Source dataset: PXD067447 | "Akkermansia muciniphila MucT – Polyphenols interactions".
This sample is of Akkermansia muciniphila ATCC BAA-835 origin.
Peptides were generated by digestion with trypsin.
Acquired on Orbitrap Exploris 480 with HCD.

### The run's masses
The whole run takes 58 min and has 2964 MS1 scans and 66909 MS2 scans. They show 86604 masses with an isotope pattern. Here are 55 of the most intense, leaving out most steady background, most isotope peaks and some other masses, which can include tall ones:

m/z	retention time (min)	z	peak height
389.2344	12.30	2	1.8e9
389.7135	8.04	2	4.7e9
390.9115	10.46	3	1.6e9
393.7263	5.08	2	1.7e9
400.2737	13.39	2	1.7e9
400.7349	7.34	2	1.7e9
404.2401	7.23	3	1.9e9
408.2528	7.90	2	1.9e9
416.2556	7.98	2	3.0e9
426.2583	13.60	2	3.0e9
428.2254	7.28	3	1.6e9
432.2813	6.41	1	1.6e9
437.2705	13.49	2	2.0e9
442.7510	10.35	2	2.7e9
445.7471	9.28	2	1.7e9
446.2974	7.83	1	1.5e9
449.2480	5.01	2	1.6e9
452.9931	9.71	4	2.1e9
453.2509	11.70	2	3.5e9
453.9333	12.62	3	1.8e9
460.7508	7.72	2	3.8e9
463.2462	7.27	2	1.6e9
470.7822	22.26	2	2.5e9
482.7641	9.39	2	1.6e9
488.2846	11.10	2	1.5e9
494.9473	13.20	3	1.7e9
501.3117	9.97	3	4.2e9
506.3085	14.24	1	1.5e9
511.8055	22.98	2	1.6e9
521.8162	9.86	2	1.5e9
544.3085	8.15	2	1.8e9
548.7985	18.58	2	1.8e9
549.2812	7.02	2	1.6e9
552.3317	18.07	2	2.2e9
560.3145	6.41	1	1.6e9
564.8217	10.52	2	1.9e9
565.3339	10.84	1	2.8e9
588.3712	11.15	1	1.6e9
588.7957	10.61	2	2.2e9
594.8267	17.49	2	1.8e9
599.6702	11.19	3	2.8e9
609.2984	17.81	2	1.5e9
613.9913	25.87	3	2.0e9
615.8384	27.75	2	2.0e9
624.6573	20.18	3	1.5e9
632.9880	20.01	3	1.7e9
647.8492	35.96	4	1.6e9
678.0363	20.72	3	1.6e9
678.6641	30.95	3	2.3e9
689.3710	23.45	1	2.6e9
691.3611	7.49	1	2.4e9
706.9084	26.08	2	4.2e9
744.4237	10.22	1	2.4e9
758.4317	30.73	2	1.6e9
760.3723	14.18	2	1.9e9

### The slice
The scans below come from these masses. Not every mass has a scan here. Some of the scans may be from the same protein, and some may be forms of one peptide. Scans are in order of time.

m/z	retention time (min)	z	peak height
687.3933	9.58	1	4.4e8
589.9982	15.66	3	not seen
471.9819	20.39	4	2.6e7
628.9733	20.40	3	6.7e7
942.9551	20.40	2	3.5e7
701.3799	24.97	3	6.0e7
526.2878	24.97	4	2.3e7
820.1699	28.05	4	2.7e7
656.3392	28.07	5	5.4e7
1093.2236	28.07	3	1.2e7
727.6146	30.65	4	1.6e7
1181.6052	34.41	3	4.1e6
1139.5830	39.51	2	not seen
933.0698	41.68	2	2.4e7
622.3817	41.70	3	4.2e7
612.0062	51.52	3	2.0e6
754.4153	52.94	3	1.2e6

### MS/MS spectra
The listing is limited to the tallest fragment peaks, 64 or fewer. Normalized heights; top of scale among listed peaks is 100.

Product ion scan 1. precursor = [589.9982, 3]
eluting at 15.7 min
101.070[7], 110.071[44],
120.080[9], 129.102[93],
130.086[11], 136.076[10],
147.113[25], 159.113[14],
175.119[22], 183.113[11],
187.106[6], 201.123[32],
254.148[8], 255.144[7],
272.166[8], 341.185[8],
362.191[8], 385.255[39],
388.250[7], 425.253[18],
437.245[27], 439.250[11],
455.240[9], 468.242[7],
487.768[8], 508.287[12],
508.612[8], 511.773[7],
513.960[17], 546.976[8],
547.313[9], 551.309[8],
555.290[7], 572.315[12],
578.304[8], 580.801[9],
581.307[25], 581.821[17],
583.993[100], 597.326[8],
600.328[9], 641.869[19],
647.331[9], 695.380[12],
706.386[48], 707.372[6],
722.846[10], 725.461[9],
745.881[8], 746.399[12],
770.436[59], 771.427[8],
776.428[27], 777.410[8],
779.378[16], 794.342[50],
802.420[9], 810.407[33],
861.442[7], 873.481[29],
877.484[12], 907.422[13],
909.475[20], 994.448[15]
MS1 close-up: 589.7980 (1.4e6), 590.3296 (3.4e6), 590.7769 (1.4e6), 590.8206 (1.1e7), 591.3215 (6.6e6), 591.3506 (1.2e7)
Suggested sequence: EVKEGRPVPPQYAGLK
Probability correct: 99%
Fragment matches: y1 (147.113) | y3^2 (159.113) | y4 (388.250) | y7 (776.428) | y8 (873.481) | y8^2 (437.245) | y12^2 (641.869) | y13^2 (706.386) | y14^2 (770.436) | y14^3 (513.960) | y1-18 (129.102) | y1-17 (130.086) | b4-18 (468.242) | b6-18^2 (341.185) | b8-18 (877.484) | b8-18^2 (439.250) | b9-18^2 (487.768) | b11-18^2 (600.328) | a2 (201.123) | precursor-18^3 (583.993) | Imm-Q (101.070) | Imm-Y (136.076)

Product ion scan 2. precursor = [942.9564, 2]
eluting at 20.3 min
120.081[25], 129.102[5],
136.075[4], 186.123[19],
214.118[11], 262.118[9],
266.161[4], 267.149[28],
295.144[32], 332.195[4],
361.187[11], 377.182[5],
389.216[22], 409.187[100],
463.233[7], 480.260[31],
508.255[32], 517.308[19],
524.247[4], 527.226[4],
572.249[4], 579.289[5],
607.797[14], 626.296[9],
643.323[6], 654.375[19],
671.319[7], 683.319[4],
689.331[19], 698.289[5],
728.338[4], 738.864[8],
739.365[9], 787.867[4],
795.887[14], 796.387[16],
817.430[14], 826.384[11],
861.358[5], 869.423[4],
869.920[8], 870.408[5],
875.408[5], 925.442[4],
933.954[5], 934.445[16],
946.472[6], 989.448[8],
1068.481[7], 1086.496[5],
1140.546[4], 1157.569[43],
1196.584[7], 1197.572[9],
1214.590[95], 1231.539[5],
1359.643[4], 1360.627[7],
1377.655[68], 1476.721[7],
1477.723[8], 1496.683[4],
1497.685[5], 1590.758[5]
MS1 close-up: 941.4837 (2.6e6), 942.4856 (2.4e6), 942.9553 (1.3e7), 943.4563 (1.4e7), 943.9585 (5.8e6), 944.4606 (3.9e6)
Suggested sequence: FFNVYGPNEYHKGGQK
Probability correct: 99%
Fragment matches: y3 (332.195) | y4 (389.216) | y5 (517.308) | y7 (817.430) | y8 (946.472) | y10 (1157.569) | y10^2 (579.289) | y11 (1214.590) | y11^2 (607.797) | y12 (1377.655) | y12^2 (689.331) | y13 (1476.721) | y13^2 (738.864) | y14 (1590.758) | y14^2 (795.887) | y15^2 (869.423) | b2 (295.144) | b3 (409.187) | b4 (508.255) | b5 (671.319) | b6 (728.338) | b9 (1068.481) | b10 (1231.539) | b12 (1496.683) | y1-18 (129.102) | y10-17 (1140.546) | y11-18 (1196.584) | y11-17 (1197.572) | y12-18 (1359.643) | y12-17 (1360.627) | a2 (267.149) | a4 (480.260) | a5 (643.323) | precursor-18^2 (933.954) | precursor-17^2 (934.445) | internal-KG (186.123) | internal-NV (214.118) | internal-FN (262.118) | internal-HK (266.161) | internal-FNV (361.187) | internal-NVY (377.182) | internal-FNVY (524.247) | Imm-F (120.081) | Imm-Y (136.075) | y13^2+i (739.365) | y14^2+i (796.387) | y15^2+i (869.920) | y13+i (1477.723) | b12+i (1497.685)

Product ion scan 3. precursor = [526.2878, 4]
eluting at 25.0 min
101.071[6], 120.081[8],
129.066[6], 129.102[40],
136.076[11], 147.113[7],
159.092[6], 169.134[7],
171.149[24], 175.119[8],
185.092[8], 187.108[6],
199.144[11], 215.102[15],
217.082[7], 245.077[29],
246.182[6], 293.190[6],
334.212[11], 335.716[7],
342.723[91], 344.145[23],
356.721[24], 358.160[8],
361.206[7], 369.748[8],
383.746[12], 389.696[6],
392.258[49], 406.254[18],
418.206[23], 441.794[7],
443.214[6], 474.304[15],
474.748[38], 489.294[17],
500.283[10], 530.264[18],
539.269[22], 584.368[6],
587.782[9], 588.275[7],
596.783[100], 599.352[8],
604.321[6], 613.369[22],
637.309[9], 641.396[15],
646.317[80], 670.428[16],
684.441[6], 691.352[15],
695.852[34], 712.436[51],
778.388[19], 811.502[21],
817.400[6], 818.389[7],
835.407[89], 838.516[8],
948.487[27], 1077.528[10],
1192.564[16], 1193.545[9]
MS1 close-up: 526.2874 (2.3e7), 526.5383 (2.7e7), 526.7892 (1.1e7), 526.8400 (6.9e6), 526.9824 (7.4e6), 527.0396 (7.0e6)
Suggested sequence: AGKKDLVVVDELGSSDKWR
Probability correct: 99%
Fragment matches: y1 (175.119) | y3 (489.294) | y4 (604.321) | y5 (691.352) | y6 (778.388) | y6^2 (389.696) | y7 (835.407) | y7^2 (418.206) | y8 (948.487) | y8^2 (474.748) | y9 (1077.528) | y9^2 (539.269) | y10 (1192.564) | y10^2 (596.783) | y11^2 (646.317) | y12^2 (695.852) | b2 (129.066) | b5 (500.283) | b6 (613.369) | b7 (712.436) | b7^2 (356.721) | b8 (811.502) | b8^2 (406.254) | y7-18 (817.400) | y9-18^2 (530.264) | y10-18^2 (587.782) | y10-17^2 (588.275) | y11-18^2 (637.309) | b3-18^2 (120.081) | a2 (101.071) | a7 (684.441) | internal-VV-28 (171.149) | internal-VD-28 (187.108) | internal-VV (199.144) | internal-VD (215.102) | internal-DE-28 (217.082) | internal-DE (245.077) | internal-VDE (344.145) | internal-DEL (358.160) | internal-VVDE (443.214) | Imm-W (159.092)

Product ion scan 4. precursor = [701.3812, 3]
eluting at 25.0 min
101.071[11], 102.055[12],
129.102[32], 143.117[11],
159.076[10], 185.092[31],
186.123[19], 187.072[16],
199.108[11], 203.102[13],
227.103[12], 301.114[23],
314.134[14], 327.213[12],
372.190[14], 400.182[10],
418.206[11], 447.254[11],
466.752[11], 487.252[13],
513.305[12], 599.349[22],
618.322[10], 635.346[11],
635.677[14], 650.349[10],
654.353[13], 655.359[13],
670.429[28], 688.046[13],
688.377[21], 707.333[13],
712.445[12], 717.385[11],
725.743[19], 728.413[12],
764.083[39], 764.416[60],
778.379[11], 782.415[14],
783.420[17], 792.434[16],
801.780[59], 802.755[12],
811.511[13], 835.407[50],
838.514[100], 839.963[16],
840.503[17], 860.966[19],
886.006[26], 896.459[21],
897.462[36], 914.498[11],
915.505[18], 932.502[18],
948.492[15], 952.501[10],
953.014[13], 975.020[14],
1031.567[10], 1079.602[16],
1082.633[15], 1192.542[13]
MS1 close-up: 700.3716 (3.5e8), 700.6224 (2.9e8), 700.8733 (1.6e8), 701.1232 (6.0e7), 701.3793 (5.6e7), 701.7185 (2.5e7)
The same neutral mass as scan 3, in a different charge state and at about the same time. Recurring here: scan 3's b7, b8, y6, y7, y7^2, y8 and y10.
Suggested sequence: AGKKDLVVVDELGSSDKWR
Probability correct: 90%
Fragment matches: y6 (778.379) | y7 (835.407) | y7^2 (418.206) | y8 (948.492) | y10 (1192.542) | b7 (712.445) | b8 (811.511) | b10^2 (513.305) | y16-18^2 (914.498) | b13-17^2 (654.353) | a2 (101.071) | Imm-E (102.055)
Likely also present: AVRPTEQNPEGGIQEINGPIHISNVK, charge 4, m/z 700.12; its peaks: b3 (327.213) | y4 (447.254) | b7 (782.415) | b8 (896.459)

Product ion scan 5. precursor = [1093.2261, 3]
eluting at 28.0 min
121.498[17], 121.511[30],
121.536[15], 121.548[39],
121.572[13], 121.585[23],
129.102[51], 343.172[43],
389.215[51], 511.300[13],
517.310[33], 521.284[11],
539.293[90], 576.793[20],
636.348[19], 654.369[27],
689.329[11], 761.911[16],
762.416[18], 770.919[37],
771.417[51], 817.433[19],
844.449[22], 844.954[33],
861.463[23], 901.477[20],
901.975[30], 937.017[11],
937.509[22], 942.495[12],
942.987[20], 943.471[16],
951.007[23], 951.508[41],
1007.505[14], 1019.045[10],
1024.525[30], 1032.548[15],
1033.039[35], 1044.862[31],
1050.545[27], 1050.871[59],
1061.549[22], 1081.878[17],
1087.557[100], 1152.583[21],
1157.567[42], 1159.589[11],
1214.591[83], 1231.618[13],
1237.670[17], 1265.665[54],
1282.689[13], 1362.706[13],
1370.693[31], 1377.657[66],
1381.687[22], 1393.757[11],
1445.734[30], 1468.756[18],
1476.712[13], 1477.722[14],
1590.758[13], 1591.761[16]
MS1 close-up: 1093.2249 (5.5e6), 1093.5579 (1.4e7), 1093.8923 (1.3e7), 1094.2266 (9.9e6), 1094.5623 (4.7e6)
Relative to scan 2, this peptide measures about 1392.76 Da heavier. Shared peaks include scan 2's y5, y7, y10, y11, y12, y12^2, y13 and y14.
Suggested sequence: EGRPVPPQYAGLKFFNVYGPNEYHKGGQK
Probability correct: 99%
Fragment matches: y4 (389.215) | y5 (517.310) | y6 (654.369) | y7 (817.433) | y10 (1157.567) | y11 (1214.591) | y12 (1377.657) | y12^2 (689.329) | y13 (1476.712) | y14 (1590.758) | b3 (343.172) | b5 (539.293) | b6 (636.348) | b8 (861.463) | b9 (1024.525) | b11 (1152.583) | b11^2 (576.793) | b12 (1265.665) | b13 (1393.757) | b14^2 (770.919) | b15^2 (844.449) | b16^2 (901.477) | b17^2 (951.007) | b18^2 (1032.548) | y1-18 (129.102) | b5-18 (521.284) | b9-17 (1007.505) | b14-18^2 (761.911) | b17-17^2 (942.495) | a5 (511.300) | a12 (1237.670) | precursor-17^3 (1087.557) | b14-18^2+i (762.416) | b14^2+i (771.417) | b15^2+i (844.954) | b16^2+i (901.975) | b17^2+i (951.508) | y13+i (1477.722) | y14+i (1591.761)

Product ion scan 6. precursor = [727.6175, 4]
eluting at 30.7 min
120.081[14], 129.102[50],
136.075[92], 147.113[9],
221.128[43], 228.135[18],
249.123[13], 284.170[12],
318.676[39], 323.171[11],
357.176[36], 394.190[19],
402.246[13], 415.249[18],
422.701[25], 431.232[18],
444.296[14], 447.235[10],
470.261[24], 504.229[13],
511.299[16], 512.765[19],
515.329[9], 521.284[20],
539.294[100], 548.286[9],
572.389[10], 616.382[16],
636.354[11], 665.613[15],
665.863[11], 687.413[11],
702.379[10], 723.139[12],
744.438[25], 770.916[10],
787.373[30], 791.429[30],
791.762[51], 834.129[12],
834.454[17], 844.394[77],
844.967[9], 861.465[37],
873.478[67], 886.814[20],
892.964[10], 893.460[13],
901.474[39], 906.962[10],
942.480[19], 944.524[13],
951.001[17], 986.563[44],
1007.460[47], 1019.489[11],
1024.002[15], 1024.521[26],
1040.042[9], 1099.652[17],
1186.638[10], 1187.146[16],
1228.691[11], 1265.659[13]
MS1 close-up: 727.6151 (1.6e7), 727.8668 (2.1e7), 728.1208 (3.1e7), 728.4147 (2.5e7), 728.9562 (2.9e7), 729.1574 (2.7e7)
Compared with scan 5, this peptide measures about 370.22 Da lighter. Recurring here: that scan's b5, b8, b9, b12, b14^2, b16^2 and b17^2. Shifted by that mass, divided by the ion's charge: that scan's y11 to 844.394 (y7 here), y12 to 1007.460 (y8 here), y12^2 to 504.229 (y8^2 here).
Suggested sequence: EGRPVPPQYAGLKFFNVYGPNEYHK
Probability correct: 99%
Fragment matches: y1 (147.113) | y2 (284.170) | y3 (447.235) | y6 (787.373) | y6^2 (394.190) | y7 (844.394) | y7^2 (422.701) | y8 (1007.460) | y8^2 (504.229) | y15^2 (906.962) | y16^2 (942.480) | y17^2 (1024.002) | b5 (539.294) | b6^2 (318.676) | b8 (861.465) | b8^2 (431.232) | b9 (1024.521) | b9^2 (512.765) | b10^2 (548.286) | b12 (1265.659) | b14^2 (770.916) | b16^2 (901.474) | b17^2 (951.001) | y1-18 (129.102) | b5-18 (521.284) | b16-17^2 (892.964) | a5 (511.299) | internal-PPQ (323.171) | Imm-F (120.081) | Imm-Y (136.075) | b16-17^2+i (893.460)
Likely also present: LNELIEQTIRVQ, charge 2, m/z 728.41; its peaks: b2 (228.135) | b3 (357.176) | y3 (402.246) | b4 (470.261) | y4 (515.329) | y5 (616.382) | y6 (744.438) | y7 (873.478) | y8 (986.563) | y9 (1099.652) | y10 (1228.691)

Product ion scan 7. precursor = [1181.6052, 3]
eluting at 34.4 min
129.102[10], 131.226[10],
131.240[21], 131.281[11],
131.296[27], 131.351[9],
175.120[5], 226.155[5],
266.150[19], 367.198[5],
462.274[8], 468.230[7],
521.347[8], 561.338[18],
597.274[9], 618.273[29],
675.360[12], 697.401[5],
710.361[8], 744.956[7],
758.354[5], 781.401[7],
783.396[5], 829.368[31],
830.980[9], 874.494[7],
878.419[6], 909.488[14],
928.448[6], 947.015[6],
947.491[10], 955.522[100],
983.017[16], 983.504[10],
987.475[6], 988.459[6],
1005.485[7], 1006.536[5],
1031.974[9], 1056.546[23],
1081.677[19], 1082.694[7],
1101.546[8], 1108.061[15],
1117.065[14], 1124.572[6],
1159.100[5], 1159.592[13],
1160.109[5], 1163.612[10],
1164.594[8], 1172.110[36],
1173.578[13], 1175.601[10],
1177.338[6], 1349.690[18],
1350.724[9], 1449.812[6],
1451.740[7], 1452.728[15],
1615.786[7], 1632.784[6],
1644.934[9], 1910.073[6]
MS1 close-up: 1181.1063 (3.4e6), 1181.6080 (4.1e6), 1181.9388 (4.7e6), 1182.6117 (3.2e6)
Suggested sequence: not identified

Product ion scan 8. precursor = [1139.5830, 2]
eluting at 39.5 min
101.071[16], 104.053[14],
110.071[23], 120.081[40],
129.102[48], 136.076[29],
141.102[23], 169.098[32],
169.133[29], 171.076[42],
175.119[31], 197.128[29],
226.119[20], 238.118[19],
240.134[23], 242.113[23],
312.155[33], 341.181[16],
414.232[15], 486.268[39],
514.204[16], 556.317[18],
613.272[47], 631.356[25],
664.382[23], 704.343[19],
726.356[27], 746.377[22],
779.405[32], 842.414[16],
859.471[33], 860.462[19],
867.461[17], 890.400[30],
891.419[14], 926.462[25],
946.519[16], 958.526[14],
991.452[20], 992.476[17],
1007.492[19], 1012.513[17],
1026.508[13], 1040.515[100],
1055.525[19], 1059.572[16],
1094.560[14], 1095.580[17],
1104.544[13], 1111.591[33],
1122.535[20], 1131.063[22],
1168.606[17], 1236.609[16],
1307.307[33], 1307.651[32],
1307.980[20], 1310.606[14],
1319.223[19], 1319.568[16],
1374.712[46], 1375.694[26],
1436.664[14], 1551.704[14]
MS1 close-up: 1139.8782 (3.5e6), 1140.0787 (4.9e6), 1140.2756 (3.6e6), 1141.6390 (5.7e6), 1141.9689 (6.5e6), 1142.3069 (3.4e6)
Suggested sequence: none found

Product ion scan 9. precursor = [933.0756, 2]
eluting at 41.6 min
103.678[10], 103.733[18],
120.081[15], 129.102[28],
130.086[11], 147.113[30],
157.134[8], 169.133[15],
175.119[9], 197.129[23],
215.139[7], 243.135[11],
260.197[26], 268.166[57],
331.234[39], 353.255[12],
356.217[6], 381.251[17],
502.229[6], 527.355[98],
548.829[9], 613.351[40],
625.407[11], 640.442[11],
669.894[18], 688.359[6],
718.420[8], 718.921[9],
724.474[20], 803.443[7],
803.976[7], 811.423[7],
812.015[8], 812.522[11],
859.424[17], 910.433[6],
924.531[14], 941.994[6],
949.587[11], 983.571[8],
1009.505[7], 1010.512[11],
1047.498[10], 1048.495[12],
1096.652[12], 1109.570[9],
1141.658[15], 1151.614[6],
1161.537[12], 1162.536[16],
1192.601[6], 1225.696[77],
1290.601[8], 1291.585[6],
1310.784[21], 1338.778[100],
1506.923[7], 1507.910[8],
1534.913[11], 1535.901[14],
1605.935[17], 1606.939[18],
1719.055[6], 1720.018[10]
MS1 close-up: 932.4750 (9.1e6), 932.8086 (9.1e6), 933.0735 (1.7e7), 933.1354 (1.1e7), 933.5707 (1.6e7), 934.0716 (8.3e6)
Suggested sequence: LEIIRVPGAFEIPVAIK
Probability correct: 90%
Fragment matches: y1 (147.113) | y2 (260.197) | y3 (331.234) | y5 (527.355) | y6 (640.442) | y11 (1141.658) | b2 (243.135) | b3 (356.217) | b5 (625.407) | b6 (724.474) | b9 (949.587) | b10 (1096.652) | b10^2 (548.829) | b11 (1225.696) | b11^2 (613.351) | b12 (1338.778) | b12^2 (669.894) | b13^2 (718.420) | b14 (1534.913) | b15 (1605.935) | y1-18 (129.102) | y1-17 (130.086) | a2 (215.139) | a12 (1310.784) | internal-VP-28 (169.133) | internal-VP (197.129) | internal-PVA (268.166) | internal-IPVA (381.251) | internal-PGAFE (502.229) | Imm-F (120.081) | b13^2+i (718.921) | b15+i (1606.939)

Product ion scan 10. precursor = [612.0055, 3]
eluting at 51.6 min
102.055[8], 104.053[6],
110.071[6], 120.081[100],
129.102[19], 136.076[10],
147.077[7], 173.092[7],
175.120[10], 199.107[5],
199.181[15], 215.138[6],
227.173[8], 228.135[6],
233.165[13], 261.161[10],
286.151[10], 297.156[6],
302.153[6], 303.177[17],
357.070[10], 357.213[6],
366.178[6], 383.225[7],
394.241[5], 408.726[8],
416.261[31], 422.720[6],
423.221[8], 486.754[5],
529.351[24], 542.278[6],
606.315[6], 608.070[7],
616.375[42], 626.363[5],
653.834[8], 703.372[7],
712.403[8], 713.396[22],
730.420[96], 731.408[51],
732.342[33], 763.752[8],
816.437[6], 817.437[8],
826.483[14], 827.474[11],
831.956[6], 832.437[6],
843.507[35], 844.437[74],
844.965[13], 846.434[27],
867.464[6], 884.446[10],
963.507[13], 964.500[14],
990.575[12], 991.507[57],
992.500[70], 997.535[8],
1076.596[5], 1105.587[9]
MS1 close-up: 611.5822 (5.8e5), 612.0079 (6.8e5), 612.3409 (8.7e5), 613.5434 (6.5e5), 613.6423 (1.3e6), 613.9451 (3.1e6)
Suggested sequence: TAARMAELFLNSLLRQ
Probability correct: 99%
Fragment matches: y1 (147.077) | y2 (303.177) | y3 (416.261) | y4 (529.351) | y5 (616.375) | y6 (730.420) | y7 (843.507) | y8 (990.575) | b2 (173.092) | b7^2 (366.178) | b8 (844.437) | b8^2 (422.720) | b9 (991.507) | y2-17 (286.151) | y6-18 (712.403) | y6-17 (713.396) | y7-17 (826.483) | a8 (816.437) | a9 (963.507) | internal-LL-28 (199.181) | internal-LL (227.173) | internal-LN (228.135) | internal-LF-28 (233.165) | internal-LF (261.161) | Imm-E (102.055) | Imm-M (104.053) | Imm-F (120.081)

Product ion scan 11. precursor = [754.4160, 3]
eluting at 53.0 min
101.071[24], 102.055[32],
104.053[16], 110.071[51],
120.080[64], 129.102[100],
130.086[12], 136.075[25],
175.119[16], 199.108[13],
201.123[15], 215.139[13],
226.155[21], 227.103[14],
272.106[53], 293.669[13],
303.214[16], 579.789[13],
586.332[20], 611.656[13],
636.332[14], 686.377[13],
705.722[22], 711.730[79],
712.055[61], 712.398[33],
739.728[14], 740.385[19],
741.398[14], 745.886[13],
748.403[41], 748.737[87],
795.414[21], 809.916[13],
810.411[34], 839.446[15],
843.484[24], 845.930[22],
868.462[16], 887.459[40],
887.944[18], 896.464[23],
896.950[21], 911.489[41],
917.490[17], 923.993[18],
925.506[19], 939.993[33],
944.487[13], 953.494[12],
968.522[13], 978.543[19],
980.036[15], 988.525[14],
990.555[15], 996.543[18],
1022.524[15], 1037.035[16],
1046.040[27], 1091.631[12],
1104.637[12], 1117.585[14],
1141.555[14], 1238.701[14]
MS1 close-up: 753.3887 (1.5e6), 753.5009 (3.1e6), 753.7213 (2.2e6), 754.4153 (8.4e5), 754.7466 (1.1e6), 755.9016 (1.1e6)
Compared with scan 10, this peptide measures about 427.23 Da heavier. Shared peaks include that scan's y8. Moved by the same mass, divided by the ion's charge: that scan's b7^2 to 579.789 (b11^2 here), b8^2 to 636.332 (b12^2 here).
Suggested sequence: EAARTAARMAELFLNSLLRQ
Probability correct: 60%
Fragment matches: y8 (990.555) | y16^2 (917.490) | b11^2 (579.789) | b12^2 (636.332) | b18^2 (980.036) | y6-18 (712.398) | b8-17 (810.411) | b11-17 (1141.555) | a1 (102.055) | precursor-18^3 (748.403) | precursor-17^3 (748.737) | Imm-Q (101.071) | Imm-M (104.053) | Imm-F (120.080)

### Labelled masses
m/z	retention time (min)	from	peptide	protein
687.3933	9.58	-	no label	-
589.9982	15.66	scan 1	EVKEGRPVPPQYAGLK	hldD
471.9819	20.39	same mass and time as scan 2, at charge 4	FFNVYGPNEYHKGGQK	hldD
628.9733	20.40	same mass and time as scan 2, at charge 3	FFNVYGPNEYHKGGQK	hldD
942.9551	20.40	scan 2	FFNVYGPNEYHKGGQK	hldD
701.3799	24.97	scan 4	AGKKDLVVVDELGSSDKWR	hldD
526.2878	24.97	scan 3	AGKKDLVVVDELGSSDKWR	hldD
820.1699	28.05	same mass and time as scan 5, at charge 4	EGRPVPPQYAGLKFFNVYGPNEYHKGGQK	hldD
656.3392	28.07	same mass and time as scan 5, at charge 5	EGRPVPPQYAGLKFFNVYGPNEYHKGGQK	hldD
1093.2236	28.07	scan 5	EGRPVPPQYAGLKFFNVYGPNEYHKGGQK	hldD
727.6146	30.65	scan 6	EGRPVPPQYAGLKFFNVYGPNEYHK	hldD
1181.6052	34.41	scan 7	no label	-
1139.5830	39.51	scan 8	no label	-
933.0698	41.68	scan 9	LEIIRVPGAFEIPVAIK	ribH
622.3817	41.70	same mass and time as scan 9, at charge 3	LEIIRVPGAFEIPVAIK	ribH
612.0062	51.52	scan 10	TAARMAELFLNSLLRQ	ribH
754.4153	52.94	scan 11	EAARTAARMAELFLNSLLRQ (uncertain)	ribH, if the peptide is right

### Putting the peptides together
- Scans 1, 2, 3, 4, 5 and 6: 5 peptides of ADP-L-glycero-D-manno-heptose-6-epimerase (hldD, B2UQ57). These scans cover residues 22-40 and 157-188 of its 328 residues.
- Scans 9 and 10: 2 peptides of 6,7-dimethyl-8-ribityllumazine synthase (ribH, B2UNE9). These scans cover residues 50-66 and 147-162 of its 162 residues. Scan 11 may belong here too.